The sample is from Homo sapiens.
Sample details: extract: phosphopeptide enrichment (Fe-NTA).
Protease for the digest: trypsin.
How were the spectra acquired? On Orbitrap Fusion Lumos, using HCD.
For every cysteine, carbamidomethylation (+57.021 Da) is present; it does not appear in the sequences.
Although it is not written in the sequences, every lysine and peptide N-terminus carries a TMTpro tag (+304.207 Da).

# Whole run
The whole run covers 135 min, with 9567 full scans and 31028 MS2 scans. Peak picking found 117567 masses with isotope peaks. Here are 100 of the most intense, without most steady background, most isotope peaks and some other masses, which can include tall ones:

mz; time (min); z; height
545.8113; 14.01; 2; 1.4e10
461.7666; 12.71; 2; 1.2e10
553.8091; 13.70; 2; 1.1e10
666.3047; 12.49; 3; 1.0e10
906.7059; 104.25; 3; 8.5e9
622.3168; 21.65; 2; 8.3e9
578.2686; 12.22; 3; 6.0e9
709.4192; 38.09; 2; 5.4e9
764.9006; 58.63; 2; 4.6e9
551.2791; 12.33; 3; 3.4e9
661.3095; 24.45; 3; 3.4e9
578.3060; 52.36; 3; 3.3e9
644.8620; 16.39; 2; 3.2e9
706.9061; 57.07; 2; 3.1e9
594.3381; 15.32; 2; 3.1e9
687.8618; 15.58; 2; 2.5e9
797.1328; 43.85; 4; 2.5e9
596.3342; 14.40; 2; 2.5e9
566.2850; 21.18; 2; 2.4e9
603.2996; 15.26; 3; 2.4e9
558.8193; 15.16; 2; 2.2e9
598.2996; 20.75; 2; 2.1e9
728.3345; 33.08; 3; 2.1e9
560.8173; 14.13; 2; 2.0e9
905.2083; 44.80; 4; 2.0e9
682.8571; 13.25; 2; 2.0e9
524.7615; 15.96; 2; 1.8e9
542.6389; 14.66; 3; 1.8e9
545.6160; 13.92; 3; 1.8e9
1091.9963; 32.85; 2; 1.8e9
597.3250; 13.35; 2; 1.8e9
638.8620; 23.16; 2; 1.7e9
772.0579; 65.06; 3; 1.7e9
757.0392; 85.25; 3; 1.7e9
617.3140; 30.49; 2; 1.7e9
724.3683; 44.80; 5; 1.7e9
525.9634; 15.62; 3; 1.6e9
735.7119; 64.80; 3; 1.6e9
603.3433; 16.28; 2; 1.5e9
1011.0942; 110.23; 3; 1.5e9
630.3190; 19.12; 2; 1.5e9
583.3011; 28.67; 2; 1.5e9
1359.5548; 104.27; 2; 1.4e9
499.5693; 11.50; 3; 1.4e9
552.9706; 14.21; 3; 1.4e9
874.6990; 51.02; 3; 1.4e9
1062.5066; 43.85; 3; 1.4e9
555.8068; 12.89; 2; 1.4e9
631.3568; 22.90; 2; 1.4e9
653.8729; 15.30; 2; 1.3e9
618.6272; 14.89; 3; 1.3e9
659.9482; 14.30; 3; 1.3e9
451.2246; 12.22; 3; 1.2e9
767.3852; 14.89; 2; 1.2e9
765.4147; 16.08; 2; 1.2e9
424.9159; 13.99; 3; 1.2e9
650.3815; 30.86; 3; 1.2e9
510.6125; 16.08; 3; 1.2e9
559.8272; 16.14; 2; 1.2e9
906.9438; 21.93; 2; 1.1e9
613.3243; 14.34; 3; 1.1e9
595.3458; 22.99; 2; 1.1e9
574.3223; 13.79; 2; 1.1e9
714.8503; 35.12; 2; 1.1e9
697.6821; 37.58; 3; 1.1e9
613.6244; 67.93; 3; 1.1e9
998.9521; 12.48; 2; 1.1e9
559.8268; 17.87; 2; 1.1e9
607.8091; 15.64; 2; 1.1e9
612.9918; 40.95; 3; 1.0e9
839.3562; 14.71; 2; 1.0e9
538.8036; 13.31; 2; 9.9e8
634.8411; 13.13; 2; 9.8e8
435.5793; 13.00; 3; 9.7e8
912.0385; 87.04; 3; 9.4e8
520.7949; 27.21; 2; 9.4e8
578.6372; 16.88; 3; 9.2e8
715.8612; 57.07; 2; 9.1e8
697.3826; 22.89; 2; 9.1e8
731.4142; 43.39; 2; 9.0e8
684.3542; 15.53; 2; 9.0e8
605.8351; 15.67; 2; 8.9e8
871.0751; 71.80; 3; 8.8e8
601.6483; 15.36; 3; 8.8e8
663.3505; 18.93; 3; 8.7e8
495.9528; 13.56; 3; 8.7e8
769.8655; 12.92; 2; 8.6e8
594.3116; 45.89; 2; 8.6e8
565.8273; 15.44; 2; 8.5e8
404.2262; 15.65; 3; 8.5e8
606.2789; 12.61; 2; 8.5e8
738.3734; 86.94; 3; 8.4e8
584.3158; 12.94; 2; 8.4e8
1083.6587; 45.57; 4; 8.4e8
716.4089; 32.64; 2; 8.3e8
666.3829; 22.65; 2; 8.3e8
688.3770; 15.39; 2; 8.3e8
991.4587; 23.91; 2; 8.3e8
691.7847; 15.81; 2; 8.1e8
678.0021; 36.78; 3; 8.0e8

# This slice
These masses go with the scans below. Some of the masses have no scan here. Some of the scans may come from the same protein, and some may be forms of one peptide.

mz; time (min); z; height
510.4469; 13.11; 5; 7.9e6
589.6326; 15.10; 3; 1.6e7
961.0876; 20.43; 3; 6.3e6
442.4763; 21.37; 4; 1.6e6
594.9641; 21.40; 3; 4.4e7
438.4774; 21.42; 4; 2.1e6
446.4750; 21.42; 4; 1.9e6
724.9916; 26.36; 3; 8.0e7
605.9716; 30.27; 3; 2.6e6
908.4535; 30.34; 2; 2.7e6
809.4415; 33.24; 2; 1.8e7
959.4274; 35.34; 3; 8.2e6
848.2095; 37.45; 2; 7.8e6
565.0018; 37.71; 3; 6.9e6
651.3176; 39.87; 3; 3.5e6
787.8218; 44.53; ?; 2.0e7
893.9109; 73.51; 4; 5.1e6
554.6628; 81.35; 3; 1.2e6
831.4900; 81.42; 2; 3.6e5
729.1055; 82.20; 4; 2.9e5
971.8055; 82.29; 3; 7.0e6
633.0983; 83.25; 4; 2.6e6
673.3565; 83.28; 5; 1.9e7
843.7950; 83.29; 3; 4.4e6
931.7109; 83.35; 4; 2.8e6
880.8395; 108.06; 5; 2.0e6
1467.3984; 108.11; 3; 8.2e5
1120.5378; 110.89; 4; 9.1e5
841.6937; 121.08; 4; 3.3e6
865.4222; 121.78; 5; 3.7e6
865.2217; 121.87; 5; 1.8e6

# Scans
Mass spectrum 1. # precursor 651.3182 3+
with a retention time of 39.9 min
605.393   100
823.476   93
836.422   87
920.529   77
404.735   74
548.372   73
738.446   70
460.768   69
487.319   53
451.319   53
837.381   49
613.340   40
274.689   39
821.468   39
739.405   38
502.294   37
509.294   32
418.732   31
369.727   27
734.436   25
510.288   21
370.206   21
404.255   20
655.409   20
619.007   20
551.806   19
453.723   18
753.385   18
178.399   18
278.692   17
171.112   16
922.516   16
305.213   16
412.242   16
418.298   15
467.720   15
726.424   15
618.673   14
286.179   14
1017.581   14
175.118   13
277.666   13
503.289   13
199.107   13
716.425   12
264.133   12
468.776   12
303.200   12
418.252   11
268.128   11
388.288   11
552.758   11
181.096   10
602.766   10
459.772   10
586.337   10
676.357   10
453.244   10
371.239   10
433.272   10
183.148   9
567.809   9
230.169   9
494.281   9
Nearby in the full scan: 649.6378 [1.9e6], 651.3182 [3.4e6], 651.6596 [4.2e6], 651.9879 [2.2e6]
Matched peaks:
175.118 y1
371.239 y3
613.340 y7
726.424 y8
823.476 y9
412.242 y9++
920.529 y10
460.768 y10++
1017.581 y11
509.294 y11++
433.272 b1
502.294 b2-H3PO4
837.381 b5-H3PO4
453.244 internal PLGGGA
305.213 intact tag
Top candidate: QS[+79.9663]PAS[+79.9663]PPPLGGGAPVR (99%)
From: Protein scribble homolog (SCRIB, Q14160)

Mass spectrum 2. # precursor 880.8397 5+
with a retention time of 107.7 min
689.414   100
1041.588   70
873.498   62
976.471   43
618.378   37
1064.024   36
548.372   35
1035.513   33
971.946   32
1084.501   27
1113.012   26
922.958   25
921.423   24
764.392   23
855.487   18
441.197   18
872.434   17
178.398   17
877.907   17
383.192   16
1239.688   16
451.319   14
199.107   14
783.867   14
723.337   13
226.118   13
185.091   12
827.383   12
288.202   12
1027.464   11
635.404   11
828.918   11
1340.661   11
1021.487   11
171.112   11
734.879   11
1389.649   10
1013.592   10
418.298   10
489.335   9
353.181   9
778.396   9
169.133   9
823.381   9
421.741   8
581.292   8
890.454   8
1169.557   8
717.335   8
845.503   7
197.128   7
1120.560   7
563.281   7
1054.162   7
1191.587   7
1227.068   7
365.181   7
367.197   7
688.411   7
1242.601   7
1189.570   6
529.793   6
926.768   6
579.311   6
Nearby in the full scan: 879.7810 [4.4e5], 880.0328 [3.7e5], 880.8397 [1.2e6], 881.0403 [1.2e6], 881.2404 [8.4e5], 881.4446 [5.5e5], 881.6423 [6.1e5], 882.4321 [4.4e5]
Matched peaks:
288.202 y2
764.392 y6
976.471 y8
783.867 y13++
827.383 y14++
877.907 y15++
921.423 y16++
971.946 y17++
1084.501 y19++
723.337 y19+++
1113.012 y20++
1169.557 y21++
1227.068 y22++
1389.649 y25++
926.768 y25+++
1054.162 y29+++
418.298 b1
489.335 b2
618.378 b3
689.414 b4
873.498 b6
1041.588 b8
1239.688 b10
734.879 y13-H3PO4++
778.396 y14-H3PO4++
828.918 y15-H3PO4++
872.434 y16-H3PO4++
922.958 y17-H3PO4++
1027.464 y18-NH3++
1035.513 y19-H3PO4++
1064.024 y20-H3PO4++
1120.560 y21-H3PO4++
1242.601 y23-H3PO4++
1340.661 y25-H3PO4++
855.487 b6-H2O
845.503 a6
1013.592 a8
169.133 internal PV-CO
171.112 internal LG
185.091 internal PS
197.128 internal PV
199.107 internal PT
226.118 internal PQ
353.181 internal APSP
367.197 internal PAPT
383.192 internal PTPS
441.197 internal PVED
579.311 internal PSPTPV
581.292 internal PTPSPT
Top candidate: LAEAPSPAPTPSPTPVEDLGPQTSTSPGRLS[+79.9663]PDFAEELR as its M+1 isotope (99%)
From: a variant or close relative of Protein scribble homolog (SCRIB, Q14160)

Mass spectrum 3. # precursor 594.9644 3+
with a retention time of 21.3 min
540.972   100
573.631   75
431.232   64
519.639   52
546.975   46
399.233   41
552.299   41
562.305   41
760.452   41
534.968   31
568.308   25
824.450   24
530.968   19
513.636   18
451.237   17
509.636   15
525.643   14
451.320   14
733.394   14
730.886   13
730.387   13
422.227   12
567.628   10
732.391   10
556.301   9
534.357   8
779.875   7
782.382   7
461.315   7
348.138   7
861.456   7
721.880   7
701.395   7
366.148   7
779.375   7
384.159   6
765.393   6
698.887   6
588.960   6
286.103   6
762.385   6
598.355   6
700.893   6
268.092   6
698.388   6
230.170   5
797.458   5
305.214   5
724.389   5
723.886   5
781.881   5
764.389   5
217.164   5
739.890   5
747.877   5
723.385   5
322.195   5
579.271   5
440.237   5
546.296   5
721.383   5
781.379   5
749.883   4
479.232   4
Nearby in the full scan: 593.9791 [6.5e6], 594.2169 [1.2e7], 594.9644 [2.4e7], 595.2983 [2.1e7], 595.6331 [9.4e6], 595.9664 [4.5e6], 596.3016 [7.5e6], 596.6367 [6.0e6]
Matched peaks:
451.320 y1
598.355 y2
824.450 y4
461.315 b1
534.357 y2-CH4SO
760.452 y4-CH4SO
861.456 b5-H3PO4
431.232 b5-H3PO4++
562.305 p-H3PO4+++
573.631 p-CH4SO+++
588.960 p-H2O+++
305.214 intact tag
Top candidate: RPM[+15.9949]SS[+79.9663]PEM[+15.9949]K (85%); or RPM[+15.9949]S[+79.9663]SPEM[+15.9949]K (15%)
The doubt is over which residue is modified.
From: Host cell factor 1 (HCFC1, P51610)

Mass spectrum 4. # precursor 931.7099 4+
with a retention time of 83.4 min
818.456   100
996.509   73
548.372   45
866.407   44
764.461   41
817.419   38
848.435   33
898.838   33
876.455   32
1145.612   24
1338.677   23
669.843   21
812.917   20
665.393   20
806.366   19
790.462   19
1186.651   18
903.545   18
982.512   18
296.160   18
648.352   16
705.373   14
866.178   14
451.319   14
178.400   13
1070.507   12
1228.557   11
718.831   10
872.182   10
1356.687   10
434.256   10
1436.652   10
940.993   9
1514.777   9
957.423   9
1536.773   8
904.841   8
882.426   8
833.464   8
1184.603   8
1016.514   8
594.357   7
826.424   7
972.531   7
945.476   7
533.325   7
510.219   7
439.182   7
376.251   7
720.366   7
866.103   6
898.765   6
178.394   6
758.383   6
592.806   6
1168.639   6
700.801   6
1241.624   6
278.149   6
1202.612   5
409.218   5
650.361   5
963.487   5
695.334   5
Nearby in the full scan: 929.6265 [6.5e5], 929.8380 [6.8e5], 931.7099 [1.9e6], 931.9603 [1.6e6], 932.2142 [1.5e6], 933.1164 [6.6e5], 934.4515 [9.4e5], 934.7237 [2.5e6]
Matched peaks:
409.218 y3
650.361 y5
876.455 y7
1436.652 y13
718.831 y13++
866.407 y16++
376.251 b1
594.357 b3
665.393 b4
764.461 b5
1186.651 b9
812.917 b13++
848.435 b14++
996.509 b17++
945.476 y8-H3PO4
1016.514 y9-H3PO4
1184.603 y11-H3PO4
592.806 y11-H3PO4++
1241.624 y12-H3PO4
1338.677 y13-H3PO4
669.843 y13-H3PO4++
720.366 y14-H3PO4++
1536.773 y15-H3PO4
817.419 y16-H3PO4++
1168.639 b9-H2O
278.149 internal PPT-H2O
296.160 internal PPT
439.182 internal PPED
510.219 internal PPEDA
Top candidate: AFAAVPTSHPPEDAPAQPPTPGPAAS[+79.9663]PEQLSFR as its M+1 isotope (99%)
From: Protein scribble homolog (SCRIB, Q14160)

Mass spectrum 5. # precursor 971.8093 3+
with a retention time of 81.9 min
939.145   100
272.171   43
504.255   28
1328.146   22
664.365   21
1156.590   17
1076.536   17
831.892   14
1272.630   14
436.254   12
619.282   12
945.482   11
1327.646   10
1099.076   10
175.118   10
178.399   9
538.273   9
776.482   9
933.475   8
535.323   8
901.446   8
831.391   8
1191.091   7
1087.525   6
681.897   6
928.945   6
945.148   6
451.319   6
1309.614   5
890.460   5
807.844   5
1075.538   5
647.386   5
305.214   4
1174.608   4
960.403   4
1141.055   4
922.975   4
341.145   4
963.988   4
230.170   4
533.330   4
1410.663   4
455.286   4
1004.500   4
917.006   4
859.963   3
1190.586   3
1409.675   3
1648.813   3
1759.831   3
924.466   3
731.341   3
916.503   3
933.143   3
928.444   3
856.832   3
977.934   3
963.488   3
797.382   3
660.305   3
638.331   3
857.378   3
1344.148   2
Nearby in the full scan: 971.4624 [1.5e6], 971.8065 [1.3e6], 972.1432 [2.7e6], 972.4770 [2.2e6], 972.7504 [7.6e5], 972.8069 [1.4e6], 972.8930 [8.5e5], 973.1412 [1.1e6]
Matched peaks:
175.118 y1
272.171 y2
436.254 b1
535.323 b2
664.365 b3
890.460 b5
1004.500 b6
1075.538 b7
1174.608 b8
1099.076 b17++
1156.590 b18++
504.255 y4-H3PO4
619.282 y5-H3PO4
960.403 y8-H3PO4
963.488 y17-H3PO4++
1076.536 y19-H3PO4++
1141.055 y20-H3PO4++
1190.586 y21-H3PO4++
1272.630 b20-H3PO4++
939.145 p-H3PO4+++
341.145 internal PEN
305.214 intact tag
963.988 y17-H3PO4++ 13C
1191.091 y21-H3PO4++ 13C
Top candidate: MVEPENAVTITPLRPEDDYS[+79.9663]PR (99%)
From: Protein scribble homolog (SCRIB, Q14160)

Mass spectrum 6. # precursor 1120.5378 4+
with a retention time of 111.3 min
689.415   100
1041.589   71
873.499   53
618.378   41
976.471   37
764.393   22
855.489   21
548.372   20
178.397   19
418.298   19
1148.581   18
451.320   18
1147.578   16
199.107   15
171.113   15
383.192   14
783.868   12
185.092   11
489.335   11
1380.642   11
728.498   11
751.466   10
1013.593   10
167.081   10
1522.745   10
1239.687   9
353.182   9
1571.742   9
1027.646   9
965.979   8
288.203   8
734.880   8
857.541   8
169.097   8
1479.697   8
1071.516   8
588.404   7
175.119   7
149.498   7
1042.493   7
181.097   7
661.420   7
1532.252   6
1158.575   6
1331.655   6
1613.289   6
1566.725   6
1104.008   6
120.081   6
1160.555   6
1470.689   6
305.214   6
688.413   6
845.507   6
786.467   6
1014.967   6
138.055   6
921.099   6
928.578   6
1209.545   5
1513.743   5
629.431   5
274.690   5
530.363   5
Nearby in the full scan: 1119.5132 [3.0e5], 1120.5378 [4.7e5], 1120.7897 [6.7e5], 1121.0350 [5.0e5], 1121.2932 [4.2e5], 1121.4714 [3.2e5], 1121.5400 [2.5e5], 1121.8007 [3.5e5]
Matched peaks:
175.119 y1
288.203 y2
764.393 y6
976.471 y8
1566.725 y13
783.868 y13++
1209.545 y21++
418.298 b1
489.335 b2
618.378 b3
689.415 b4
786.467 b5
873.499 b6
1041.589 b8
1239.687 b10
1158.575 y10-H3PO4
734.880 y13-H3PO4++
1104.008 y20-H3PO4++
1160.555 y21-H3PO4++
1380.642 y25-H3PO4++
1479.697 y27-H3PO4++
1571.742 y29-H3PO4++
855.489 b6-H2O
661.420 a4
845.507 a6
1013.593 a8
167.081 internal PS-H2O
169.097 internal AP
171.113 internal LG
181.097 internal PT-H2O
185.092 internal PS
199.107 internal PT
353.182 internal APSP
383.192 internal PTPS
120.081 F immonium
305.214 intact tag
Top candidate: LAEAPSPAPTPSPTPVEDLGPQTSTS[+79.9663]PGRLS[+79.9663]PDFAEELR (75%); or LAEAPSPAPTPSPTPVEDLGPQTS[+79.9663]TSPGRLS[+79.9663]PDFAEELR (5%)
The doubt is over which residue is modified.
From: a variant or close relative of Protein scribble homolog (SCRIB, Q14160)

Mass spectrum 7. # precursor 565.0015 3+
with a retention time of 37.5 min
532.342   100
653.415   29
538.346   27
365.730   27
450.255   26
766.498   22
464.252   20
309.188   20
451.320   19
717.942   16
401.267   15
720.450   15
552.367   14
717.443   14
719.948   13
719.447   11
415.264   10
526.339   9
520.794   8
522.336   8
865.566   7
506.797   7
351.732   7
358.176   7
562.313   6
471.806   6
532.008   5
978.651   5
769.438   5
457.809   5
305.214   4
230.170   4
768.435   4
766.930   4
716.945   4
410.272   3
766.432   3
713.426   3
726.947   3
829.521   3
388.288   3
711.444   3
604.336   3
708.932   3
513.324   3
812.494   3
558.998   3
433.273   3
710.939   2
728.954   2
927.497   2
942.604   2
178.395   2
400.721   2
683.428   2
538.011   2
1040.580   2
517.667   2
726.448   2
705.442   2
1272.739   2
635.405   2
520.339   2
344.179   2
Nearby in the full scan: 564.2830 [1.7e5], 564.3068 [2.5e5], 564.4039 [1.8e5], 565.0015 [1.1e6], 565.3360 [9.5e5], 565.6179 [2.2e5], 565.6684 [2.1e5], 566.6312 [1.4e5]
Matched peaks:
451.320 y1
552.367 y2
653.415 y3
766.498 y4
865.566 y5
978.651 y6
358.176 b3++
927.497 b5
464.252 b5++
1040.580 b6
520.794 b6++
635.405 y3-H2O
309.188 b3-H3PO4++
365.730 b4-H3PO4++
829.521 b5-H3PO4
415.264 b5-H3PO4++
942.604 b6-H3PO4
471.806 b6-H3PO4++
562.313 b7-H2O++
532.342 p-H3PO4+++
558.998 p-H2O+++
305.214 intact tag
Top candidate: RSS[+79.9663]LVITTK (80%); or RS[+79.9663]SLVITTK (20%)
The doubt is over which residue is modified.
From: Voltage-gated potassium channel subunit beta-2 (KCNAB2, Q13303) (or a close relative)

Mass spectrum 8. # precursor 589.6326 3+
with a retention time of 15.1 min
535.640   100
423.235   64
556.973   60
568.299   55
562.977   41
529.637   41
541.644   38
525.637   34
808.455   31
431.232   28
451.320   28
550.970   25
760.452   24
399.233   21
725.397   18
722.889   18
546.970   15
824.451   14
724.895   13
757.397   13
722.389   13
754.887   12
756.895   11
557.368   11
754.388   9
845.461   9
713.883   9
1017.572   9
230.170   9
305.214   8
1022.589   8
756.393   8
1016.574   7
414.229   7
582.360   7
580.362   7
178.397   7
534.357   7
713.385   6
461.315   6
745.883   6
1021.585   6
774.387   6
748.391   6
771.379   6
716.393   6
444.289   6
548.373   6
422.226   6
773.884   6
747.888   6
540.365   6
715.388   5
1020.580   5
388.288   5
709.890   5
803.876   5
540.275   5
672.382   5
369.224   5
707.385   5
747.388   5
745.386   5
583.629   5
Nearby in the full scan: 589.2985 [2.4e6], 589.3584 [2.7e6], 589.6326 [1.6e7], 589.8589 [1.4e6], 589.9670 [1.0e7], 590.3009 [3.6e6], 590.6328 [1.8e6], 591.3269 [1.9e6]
Compared with scan 3, the neutral mass is about 16.00 Da lighter. Shared peaks include that scan's b1, y1 and y4.
Matched peaks:
451.320 y1
824.451 y4
461.315 b1
534.357 y2-CH4SO
760.452 y4-CH4SO
540.365 b2-H2O
672.382 b3-NH3
845.461 b5-H3PO4
423.235 b5-H3PO4++
556.973 p-H3PO4+++
568.299 p-CH4SO+++
583.629 p-H2O+++
305.214 intact tag
Top candidate: RPMSS[+79.9663]PEM[+15.9949]K (75%); or RPMS[+79.9663]SPEM[+15.9949]K (15%)
The doubt is over which residue is modified.
From: Host cell factor 1 (HCFC1, P51610)

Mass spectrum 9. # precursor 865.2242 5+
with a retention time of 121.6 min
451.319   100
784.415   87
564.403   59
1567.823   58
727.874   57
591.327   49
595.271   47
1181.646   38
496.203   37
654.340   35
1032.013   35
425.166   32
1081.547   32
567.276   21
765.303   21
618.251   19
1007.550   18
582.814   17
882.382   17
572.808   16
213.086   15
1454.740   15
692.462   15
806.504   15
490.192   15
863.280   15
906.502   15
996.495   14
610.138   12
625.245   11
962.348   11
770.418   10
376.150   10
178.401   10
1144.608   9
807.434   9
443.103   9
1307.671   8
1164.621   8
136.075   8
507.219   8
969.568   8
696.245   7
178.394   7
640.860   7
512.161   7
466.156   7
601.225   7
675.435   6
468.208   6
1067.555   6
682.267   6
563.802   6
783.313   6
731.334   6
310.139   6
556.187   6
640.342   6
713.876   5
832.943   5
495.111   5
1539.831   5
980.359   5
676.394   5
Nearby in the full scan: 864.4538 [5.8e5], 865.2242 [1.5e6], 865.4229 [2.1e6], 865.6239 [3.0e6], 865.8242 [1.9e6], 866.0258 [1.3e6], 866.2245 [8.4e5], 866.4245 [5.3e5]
Matched peaks:
451.319 y1
564.403 y2
692.462 y3
806.504 y4
969.568 y5
1181.646 y7
591.327 y7++
640.860 y8++
676.394 b4
807.434 b5
906.502 b6
1007.550 b7
1144.608 b8
572.808 b8++
1307.671 b9
654.340 b9++
1454.740 b10
727.874 b10++
1567.823 b11
784.415 b11++
832.943 b12++
996.495 b15++
1032.013 b16++
1081.547 b17++
675.435 y3-NH3
1164.621 y7-NH3
582.814 y7-NH3++
563.802 b8-H2O++
1539.831 a11
213.086 internal PD
310.139 internal PPD
376.150 internal PDY
425.166 internal PPDD
490.192 internal PDYN
495.111 internal PS[+79.9663]DD
496.203 internal PPDDA
595.271 internal PPDDAV
610.138 internal PS[+79.9663]DDD
618.251 internal PDYNQ
731.334 internal PDYNQL
136.075 Y immonium
Top candidate: GTNVMVTHYFLPPDDAVPS[+79.9663]DDDLGTVPDYNQLK (80%); or GTNVMVTHYFLPPDDAVPSDDDLGT[+79.9663]VPDYNQLK (20%)
The doubt is over which residue is modified.
From: Host cell factor 1 (HCFC1, P51610)

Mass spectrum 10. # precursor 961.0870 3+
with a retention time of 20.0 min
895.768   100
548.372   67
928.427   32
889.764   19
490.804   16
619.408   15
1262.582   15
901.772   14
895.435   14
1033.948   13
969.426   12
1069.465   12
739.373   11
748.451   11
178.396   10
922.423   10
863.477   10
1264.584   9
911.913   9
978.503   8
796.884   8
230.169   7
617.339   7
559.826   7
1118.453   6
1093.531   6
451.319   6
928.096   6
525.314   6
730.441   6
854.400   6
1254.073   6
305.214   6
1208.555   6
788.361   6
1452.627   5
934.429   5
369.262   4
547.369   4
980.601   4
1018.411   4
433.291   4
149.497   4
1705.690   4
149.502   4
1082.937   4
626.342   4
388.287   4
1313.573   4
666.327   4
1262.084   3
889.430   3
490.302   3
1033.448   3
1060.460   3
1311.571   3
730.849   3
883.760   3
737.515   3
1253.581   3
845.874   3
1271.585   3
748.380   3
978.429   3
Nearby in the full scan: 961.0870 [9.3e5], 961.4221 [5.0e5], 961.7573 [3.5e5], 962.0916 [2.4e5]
Matched peaks:
451.319 y1
548.372 y2
619.408 y3
748.451 y4
863.477 y5
978.503 y6
1093.531 y7
1208.555 y8
1452.627 y10
737.515 b1
369.262 b1++
433.291 b2++
980.601 b3
490.804 b3++
730.441 y4-H2O
525.314 b4-H3PO4++
666.327 b6-H3PO4++
730.849 b7-H3PO4++
788.361 b8-H3PO4++
845.874 b9-H3PO4++
1018.411 b12-H3PO4++
1082.937 b13-H3PO4++
1118.453 b14-H3PO4++
928.427 p-H3PO4+++
305.214 intact tag
Top candidate: KQDS[+79.9663]S[+79.9663]DEDDDDDEAPK (99%)
From: Chromodomain-helicase-DNA-binding protein 2 (CHD2, O14647)

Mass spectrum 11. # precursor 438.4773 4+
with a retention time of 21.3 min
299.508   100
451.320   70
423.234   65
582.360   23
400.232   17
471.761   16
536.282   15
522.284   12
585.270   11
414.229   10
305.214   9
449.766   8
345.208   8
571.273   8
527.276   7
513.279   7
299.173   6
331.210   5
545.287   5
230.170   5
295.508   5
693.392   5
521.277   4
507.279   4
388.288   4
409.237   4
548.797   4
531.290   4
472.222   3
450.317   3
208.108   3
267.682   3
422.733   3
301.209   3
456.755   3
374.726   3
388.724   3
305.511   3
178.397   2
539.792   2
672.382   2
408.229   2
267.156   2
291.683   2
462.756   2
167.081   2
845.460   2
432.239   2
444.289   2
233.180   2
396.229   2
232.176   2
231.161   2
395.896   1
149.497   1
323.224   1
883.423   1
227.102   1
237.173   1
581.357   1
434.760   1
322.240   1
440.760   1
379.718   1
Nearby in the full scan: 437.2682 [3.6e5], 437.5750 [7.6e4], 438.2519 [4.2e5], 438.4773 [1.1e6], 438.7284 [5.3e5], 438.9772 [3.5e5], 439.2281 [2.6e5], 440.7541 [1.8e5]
Matched peaks:
451.320 y1
582.360 y2
291.683 y2++
231.161 b1++
345.208 b3++
388.724 b4++
472.222 b5++
585.270 b7++
693.392 y3-H2O
672.382 b3-NH3
379.718 b4-H2O++
845.460 b5-H3PO4
423.234 b5-H3PO4++
471.761 b6-H3PO4++
536.282 b7-H3PO4++
227.102 internal PE
305.214 intact tag
Top candidate: RPMSS[+79.9663]PEMK (75%); or RPMS[+79.9663]SPEMK (20%)
The doubt is over which residue is modified.
From: Host cell factor 1 (HCFC1, P51610)

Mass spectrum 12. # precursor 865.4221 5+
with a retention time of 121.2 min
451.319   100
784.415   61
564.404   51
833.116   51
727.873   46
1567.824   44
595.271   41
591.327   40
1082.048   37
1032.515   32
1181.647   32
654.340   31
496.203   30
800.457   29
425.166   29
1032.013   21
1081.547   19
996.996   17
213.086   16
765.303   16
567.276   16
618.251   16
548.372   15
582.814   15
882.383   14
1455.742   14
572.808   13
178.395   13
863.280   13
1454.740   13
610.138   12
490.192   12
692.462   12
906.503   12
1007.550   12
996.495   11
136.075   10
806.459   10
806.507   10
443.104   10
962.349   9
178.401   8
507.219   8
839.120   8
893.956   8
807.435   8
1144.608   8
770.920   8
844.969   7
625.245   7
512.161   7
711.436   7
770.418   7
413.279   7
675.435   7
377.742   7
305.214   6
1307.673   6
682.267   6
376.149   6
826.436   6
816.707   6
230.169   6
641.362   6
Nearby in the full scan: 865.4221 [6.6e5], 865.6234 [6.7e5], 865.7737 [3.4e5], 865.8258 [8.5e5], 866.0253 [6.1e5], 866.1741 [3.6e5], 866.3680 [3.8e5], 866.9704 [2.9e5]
Matched peaks:
451.319 y1
564.404 y2
692.462 y3
806.507 y4
1181.647 y7
591.327 y7++
807.435 b5
906.503 b6
1007.550 b7
1144.608 b8
572.808 b8++
1307.673 b9
654.340 b9++
1454.740 b10
727.873 b10++
1567.824 b11
784.415 b11++
996.495 b15++
1032.013 b16++
1081.547 b17++
675.435 y3-NH3
582.814 y7-NH3++
213.086 internal PD
376.149 internal PDY
425.166 internal PPDD
490.192 internal PDYN
496.203 internal PPDDA
595.271 internal PPDDAV
610.138 internal PS[+79.9663]DDD
618.251 internal PDYNQ
136.075 Y immonium
305.214 intact tag
996.996 b15++ 13C
1032.515 b16++ 13C
1082.048 b17++ 13C
1455.742 b10 13C
Top candidate: GTNVMVTHYFLPPDDAVPS[+79.9663]DDDLGTVPDYNQLK as its M+1 isotope (65%); or GTNVMVTHYFLPPDDAVPSDDDLGT[+79.9663]VPDYNQLK as its M+1 isotope (20%)
The doubt is over which residue is modified.
From: Host cell factor 1 (HCFC1, P51610)

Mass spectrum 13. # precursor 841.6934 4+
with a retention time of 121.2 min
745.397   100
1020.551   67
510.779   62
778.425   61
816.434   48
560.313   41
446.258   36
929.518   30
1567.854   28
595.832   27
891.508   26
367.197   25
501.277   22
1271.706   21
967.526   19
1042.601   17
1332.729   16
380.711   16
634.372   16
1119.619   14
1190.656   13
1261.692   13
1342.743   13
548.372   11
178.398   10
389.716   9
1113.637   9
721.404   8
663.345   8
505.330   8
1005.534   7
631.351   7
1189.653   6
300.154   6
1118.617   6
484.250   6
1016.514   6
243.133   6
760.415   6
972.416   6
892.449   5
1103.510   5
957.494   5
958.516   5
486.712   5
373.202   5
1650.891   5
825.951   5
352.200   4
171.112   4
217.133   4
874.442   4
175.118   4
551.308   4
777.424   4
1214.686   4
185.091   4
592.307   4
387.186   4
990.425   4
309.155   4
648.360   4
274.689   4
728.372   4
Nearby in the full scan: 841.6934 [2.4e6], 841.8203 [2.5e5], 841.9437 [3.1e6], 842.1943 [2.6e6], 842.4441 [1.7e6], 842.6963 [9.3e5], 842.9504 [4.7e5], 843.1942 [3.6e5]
Matched peaks:
175.118 y1
501.277 y4
745.397 y6
373.202 y6++
816.434 y7
929.518 y8
1042.601 y9
1113.637 y10
1214.686 y11
1271.706 y12
1342.743 y13
1567.854 y15
1016.514 y19++
505.330 b2
634.372 b3
721.404 b4
778.425 b5
891.508 b6
1020.551 b7
1119.619 b8
1190.656 b9
1261.692 b10
1332.729 b11
484.250 y4-NH3
728.372 y6-NH3
1650.891 y16-H3PO4
825.951 y16-H3PO4++
967.526 y19-H3PO4++
760.415 b5-H2O
171.112 internal GL
185.091 internal PS
243.133 internal LE
300.154 internal GLE
387.186 internal ESGL
Top candidate: TVESGLEVAAAPSVT[+79.9663]PQAGTALLAPFPTQR (95%)
From: Host cell factor 1 (HCFC1, P51610)

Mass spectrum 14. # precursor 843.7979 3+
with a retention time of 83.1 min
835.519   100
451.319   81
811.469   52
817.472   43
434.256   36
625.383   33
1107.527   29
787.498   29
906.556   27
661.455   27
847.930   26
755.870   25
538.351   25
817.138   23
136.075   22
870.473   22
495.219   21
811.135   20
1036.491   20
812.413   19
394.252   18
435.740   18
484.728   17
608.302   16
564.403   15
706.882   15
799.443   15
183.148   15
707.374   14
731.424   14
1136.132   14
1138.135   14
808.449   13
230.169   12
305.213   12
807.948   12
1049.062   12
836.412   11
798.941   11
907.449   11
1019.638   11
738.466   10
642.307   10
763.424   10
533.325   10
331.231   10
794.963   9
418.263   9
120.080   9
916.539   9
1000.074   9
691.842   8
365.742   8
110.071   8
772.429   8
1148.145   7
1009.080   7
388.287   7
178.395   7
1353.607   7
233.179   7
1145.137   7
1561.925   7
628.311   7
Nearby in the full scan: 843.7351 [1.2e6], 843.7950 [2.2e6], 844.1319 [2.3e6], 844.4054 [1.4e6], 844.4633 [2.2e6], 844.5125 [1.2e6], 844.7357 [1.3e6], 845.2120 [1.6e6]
Matched peaks:
451.319 y1
538.351 y2
625.383 y3
738.466 y4
835.519 y5
418.263 y5++
906.556 y6
1019.638 y7
1561.925 y12
434.256 b1
484.728 b6++
642.307 b9++
691.842 b10++
755.870 b11++
812.413 b12++
847.930 b13++
870.473 b6-H3PO4
435.740 b6-H3PO4++
706.882 b11-H3PO4++
763.424 b12-H3PO4++
798.941 b13-H3PO4++
811.135 p-H3PO4+++
120.080 F immonium
305.213 intact tag
799.443 b13-H3PO4++ 13C
811.469 p-H3PO4+++ 13C
Top candidate: EPGGRS[+79.9663]PAFVQLAPLSSK (99%)
From: Host cell factor 1 (HCFC1, P51610)

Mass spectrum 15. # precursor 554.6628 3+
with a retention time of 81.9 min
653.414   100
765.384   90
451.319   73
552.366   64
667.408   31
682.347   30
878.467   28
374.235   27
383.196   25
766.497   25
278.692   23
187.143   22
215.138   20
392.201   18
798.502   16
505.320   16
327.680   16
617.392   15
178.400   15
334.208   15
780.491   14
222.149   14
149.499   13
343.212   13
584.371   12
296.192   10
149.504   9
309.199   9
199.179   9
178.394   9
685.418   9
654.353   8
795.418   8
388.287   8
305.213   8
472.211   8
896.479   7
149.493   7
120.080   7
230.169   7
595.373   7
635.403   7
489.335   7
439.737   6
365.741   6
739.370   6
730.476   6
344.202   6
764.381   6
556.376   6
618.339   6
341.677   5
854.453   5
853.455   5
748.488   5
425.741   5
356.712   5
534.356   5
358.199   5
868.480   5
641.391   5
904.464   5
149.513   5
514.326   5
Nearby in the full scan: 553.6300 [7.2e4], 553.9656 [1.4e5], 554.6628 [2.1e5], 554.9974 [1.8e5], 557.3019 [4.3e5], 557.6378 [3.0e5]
Matched peaks:
451.319 y1
552.366 y2
653.414 y3
766.497 y4
472.211 b1
682.347 b3
896.479 b5
534.356 y2-H2O
635.403 y3-H2O
748.488 y4-H2O
584.371 b3-H3PO4
685.418 b4-H3PO4
765.384 b4-H2O
798.502 b5-H3PO4
878.467 b5-H2O
654.353 a3
868.480 a5
187.143 internal IT-CO
215.138 internal IT
305.213 intact tag
Top candidate: S[+79.9663]PITIITTK (99%)
From: Host cell factor 1 (HCFC1, P51610)

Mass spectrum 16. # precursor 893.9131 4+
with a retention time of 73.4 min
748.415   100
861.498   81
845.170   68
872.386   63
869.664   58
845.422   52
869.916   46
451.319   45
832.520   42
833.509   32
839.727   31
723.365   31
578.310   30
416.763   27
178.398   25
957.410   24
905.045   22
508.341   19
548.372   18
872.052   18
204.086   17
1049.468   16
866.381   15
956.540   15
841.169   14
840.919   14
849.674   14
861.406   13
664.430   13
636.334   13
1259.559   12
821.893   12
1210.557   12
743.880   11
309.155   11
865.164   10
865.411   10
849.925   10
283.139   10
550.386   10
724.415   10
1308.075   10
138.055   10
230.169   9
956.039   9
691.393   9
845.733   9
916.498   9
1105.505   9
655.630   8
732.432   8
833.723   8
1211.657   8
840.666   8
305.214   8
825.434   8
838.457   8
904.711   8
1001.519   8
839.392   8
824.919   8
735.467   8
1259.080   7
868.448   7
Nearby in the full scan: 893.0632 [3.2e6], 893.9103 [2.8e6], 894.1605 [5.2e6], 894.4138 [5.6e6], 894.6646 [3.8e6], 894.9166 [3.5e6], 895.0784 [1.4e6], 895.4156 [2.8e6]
Matched peaks:
451.319 y1
550.386 y2
664.430 y3
735.467 y4
832.520 y5
416.763 y5++
636.334 b3
723.365 b4
1049.468 b7-H3PO4
305.214 intact tag
Top candidate: MAESPCS[+79.9663]PSGQQPPS[+79.9663]PPSPDELPANVK (40%); or MAESPCS[+79.9663]PSGQQPPSPPS[+79.9663]PDELPANVK (30%); or MAESPCS[+79.9663]PS[+79.9663]GQQPPSPPSPDELPANVK (10%); or MAESPCSPSGQQPPS[+79.9663]PPS[+79.9663]PDELPANVK (5%)
The doubt is over which residue is modified.
From: Protein scribble homolog (SCRIB, Q14160)

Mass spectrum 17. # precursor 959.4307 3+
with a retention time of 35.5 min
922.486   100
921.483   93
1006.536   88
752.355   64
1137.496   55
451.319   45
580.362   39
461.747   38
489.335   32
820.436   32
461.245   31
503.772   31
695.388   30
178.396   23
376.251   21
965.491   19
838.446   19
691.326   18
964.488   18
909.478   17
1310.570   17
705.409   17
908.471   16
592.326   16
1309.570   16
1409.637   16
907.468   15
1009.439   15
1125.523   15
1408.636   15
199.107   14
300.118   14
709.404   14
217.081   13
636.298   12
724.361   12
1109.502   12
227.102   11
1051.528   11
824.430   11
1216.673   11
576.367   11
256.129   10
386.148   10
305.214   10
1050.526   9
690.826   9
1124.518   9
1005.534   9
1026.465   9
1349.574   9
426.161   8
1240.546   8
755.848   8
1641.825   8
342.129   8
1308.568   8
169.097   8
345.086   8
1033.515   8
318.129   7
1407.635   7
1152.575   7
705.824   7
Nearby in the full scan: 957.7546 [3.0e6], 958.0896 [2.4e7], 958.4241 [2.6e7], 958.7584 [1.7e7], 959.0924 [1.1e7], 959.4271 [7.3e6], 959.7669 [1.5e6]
Matched peaks:
451.319 y1
580.362 y2
709.404 y3
838.446 y4
909.478 y5
1006.536 y6
503.772 y6++
1216.673 y8
592.326 b3
752.355 b4
1009.439 b6
1137.496 b7
1349.574 b9
820.436 y4-H2O
755.848 y11-NH3++
1641.825 y13-H3PO4
724.361 a4
1109.502 a7
300.118 internal PDS
386.148 internal PCQ
305.214 intact tag
Top candidate: SEACPCQPDSGS[+79.9663]PLPAEEEK (75%); or SEACPCQPDS[+79.9663]GSPLPAEEEK (15%)
The doubt is over which residue is modified.
From: Protein scribble homolog (SCRIB, Q14160)

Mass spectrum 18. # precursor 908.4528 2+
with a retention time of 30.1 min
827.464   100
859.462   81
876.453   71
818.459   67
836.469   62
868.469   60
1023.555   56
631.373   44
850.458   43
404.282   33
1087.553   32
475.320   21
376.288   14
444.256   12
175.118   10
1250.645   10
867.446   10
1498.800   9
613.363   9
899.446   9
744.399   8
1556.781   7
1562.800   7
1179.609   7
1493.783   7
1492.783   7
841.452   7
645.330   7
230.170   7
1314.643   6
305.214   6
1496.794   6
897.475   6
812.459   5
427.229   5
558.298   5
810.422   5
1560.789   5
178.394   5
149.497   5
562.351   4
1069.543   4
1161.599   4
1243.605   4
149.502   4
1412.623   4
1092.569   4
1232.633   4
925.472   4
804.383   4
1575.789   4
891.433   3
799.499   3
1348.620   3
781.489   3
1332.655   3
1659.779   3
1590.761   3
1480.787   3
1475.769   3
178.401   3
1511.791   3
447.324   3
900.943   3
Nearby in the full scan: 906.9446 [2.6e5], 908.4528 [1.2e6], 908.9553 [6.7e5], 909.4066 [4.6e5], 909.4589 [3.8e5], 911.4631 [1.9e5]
Matched peaks:
175.118 y1
444.256 y4
558.298 y5
645.330 y6
744.399 y7
891.433 y8
1087.553 y10
1412.623 y13
404.282 b1
475.320 b2
562.351 b3
925.472 b6
427.229 y4-NH3
1023.555 y10-CH4SO
1069.543 y10-H2O
1243.605 y12-H3PO4
1314.643 y13-H3PO4
1348.620 y13-CH4SO
631.373 b4-H3PO4
376.288 a1
447.324 a2
897.475 a6
859.462 p-H3PO4++
876.453 p-CH4SO++
899.446 p-H2O++
305.214 intact tag
Top candidate: VASS[+79.9663]PVM[+15.9949]VSNPATR (99%)
From: Host cell factor 1 (HCFC1, P51610)

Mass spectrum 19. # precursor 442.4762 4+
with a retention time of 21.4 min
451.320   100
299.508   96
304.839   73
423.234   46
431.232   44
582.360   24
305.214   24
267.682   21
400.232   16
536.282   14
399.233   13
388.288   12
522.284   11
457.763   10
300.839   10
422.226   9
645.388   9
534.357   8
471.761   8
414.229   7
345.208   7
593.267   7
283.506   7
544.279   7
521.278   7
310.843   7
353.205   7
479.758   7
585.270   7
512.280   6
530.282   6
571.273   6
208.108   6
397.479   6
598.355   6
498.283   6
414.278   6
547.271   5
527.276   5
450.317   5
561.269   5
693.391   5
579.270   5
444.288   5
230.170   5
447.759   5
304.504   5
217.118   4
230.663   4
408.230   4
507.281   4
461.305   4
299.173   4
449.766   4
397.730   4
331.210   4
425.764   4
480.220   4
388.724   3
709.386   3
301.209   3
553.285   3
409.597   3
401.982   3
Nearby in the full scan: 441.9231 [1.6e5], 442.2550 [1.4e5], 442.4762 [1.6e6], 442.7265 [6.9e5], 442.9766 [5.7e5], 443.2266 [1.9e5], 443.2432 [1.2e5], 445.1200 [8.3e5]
Matched peaks:
451.320 y1
582.360 y2
353.205 b3++
480.220 b5++
593.267 b7++
693.391 y3-H2O
431.232 b5-H3PO4++
479.758 b6-H3PO4++
544.279 b7-H3PO4++
305.214 intact tag
Top candidate: RPM[+15.9949]SS[+79.9663]PEMK (55%); or RPMSS[+79.9663]PEM[+15.9949]K (30%); or RPM[+15.9949]S[+79.9663]SPEMK (15%)
The doubt is over which residue is modified.
From: Host cell factor 1 (HCFC1, P51610)

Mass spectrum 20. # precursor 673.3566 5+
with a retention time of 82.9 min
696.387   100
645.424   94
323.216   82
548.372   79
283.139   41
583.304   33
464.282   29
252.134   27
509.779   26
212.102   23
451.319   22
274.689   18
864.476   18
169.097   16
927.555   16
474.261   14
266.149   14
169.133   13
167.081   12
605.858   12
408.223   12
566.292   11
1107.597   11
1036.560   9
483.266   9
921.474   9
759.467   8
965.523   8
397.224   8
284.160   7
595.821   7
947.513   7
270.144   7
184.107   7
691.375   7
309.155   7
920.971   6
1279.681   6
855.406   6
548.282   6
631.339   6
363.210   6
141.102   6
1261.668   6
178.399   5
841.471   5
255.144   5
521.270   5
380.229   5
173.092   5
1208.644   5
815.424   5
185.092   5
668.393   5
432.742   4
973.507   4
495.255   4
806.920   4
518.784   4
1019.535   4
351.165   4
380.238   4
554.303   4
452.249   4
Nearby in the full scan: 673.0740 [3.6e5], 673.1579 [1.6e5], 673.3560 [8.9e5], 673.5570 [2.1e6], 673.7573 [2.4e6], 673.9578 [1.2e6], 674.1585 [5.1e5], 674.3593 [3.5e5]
Matched peaks:
451.319 y1
548.372 y2
274.689 y2++
645.424 y3
323.216 y3++
759.467 y4
380.238 y4++
927.555 y6
464.282 y6++
605.858 y9++
583.304 b2
696.387 b3
864.476 b5
965.523 b6
1036.560 b7
1107.597 b8
1208.644 b9
1279.681 b10
947.513 b6-H2O
1261.668 b10-H2O
668.393 a3
141.102 internal PA-CO
167.081 internal PS-H2O
169.097 internal PA
173.092 internal AT
184.107 internal PN-CO
185.092 internal PS
212.102 internal PN
252.134 internal PAT-H2O
266.149 internal VPS-H2O
270.144 internal PAT
283.139 internal PAN
284.160 internal VPS
309.155 internal PNP
408.223 internal PNPV
452.249 internal PSVPA
566.292 internal PSVPAN
Top candidate: YDIPATAATATS[+79.9663]PTPNPVPSVPANPPK (70%); or YDIPATAATATSPT[+79.9663]PNPVPSVPANPPK (20%)
The doubt is over which residue is modified.
From: Host cell factor 1 (HCFC1, P51610)

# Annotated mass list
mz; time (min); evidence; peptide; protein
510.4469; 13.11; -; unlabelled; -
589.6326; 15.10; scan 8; RPMSS[+79.9663]PEM[+15.9949]K (site uncertain); HCFC1
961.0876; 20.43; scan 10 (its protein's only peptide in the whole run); KQDS[+79.9663]S[+79.9663]DEDDDDDEAPK; CHD2 (rests on one peptide)
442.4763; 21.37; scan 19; RPM[+15.9949]SS[+79.9663]PEMK (site uncertain); HCFC1
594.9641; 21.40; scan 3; RPM[+15.9949]SS[+79.9663]PEM[+15.9949]K (site uncertain); HCFC1
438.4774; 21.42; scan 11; RPMSS[+79.9663]PEMK (site uncertain); HCFC1
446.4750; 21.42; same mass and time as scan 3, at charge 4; RPM[+15.9949]SS[+79.9663]PEM[+15.9949]K (site uncertain); HCFC1
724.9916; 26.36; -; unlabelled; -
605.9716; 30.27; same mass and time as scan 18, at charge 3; VASS[+79.9663]PVM[+15.9949]VSNPATR; HCFC1
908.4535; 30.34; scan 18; VASS[+79.9663]PVM[+15.9949]VSNPATR; HCFC1
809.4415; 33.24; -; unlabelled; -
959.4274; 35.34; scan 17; SEACPCQPDSGS[+79.9663]PLPAEEEK (site uncertain); SCRIB
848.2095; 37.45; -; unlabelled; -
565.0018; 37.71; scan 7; RSS[+79.9663]LVITTK (site uncertain); KCNAB2 (or a close relative)
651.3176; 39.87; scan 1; QS[+79.9663]PAS[+79.9663]PPPLGGGAPVR; SCRIB
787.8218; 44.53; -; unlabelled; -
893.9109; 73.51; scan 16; MAESPCS[+79.9663]PSGQQPPS[+79.9663]PPSPDELPANVK (site uncertain); SCRIB
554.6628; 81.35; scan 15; S[+79.9663]PITIITTK; HCFC1
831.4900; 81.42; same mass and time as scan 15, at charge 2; S[+79.9663]PITIITTK; HCFC1
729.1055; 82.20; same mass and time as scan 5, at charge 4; MVEPENAVTITPLRPEDDYS[+79.9663]PR; SCRIB
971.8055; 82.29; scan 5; MVEPENAVTITPLRPEDDYS[+79.9663]PR; SCRIB
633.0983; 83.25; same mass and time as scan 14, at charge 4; EPGGRS[+79.9663]PAFVQLAPLSSK; HCFC1
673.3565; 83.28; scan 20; YDIPATAATATS[+79.9663]PTPNPVPSVPANPPK (site uncertain); HCFC1
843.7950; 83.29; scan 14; EPGGRS[+79.9663]PAFVQLAPLSSK; HCFC1
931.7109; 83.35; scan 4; AFAAVPTSHPPEDAPAQPPTPGPAAS[+79.9663]PEQLSFR as its M+1 isotope; SCRIB
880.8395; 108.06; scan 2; LAEAPSPAPTPSPTPVEDLGPQTSTSPGRLS[+79.9663]PDFAEELR as its M+1 isotope; a variant or close relative of SCRIB
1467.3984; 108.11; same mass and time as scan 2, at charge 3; LAEAPSPAPTPSPTPVEDLGPQTSTSPGRLS[+79.9663]PDFAEELR as its M+1 isotope; a variant or close relative of SCRIB
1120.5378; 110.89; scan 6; LAEAPSPAPTPSPTPVEDLGPQTSTS[+79.9663]PGRLS[+79.9663]PDFAEELR (site uncertain); a variant or close relative of SCRIB
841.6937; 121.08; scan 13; TVESGLEVAAAPSVT[+79.9663]PQAGTALLAPFPTQR; HCFC1
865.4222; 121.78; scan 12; GTNVMVTHYFLPPDDAVPS[+79.9663]DDDLGTVPDYNQLK as its M+1 isotope (site uncertain); HCFC1
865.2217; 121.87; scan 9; GTNVMVTHYFLPPDDAVPS[+79.9663]DDDLGTVPDYNQLK (site uncertain); HCFC1

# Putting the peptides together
- Scans 1, 2, 4, 5, 6, 16 and 17: 6 peptides of Protein scribble homolog (SCRIB, Q14160) or of its close relatives.
- Scans 3, 8, 9, 11, 12, 13, 14, 15, 18, 19 and 20: 7 peptides of Host cell factor 1 (HCFC1, P51610). These scans cover residues 400-426, 595-608, 794-802, 1200-1217, 1386-1415, 1820-1852 and 2016-2024 of its 2035 residues.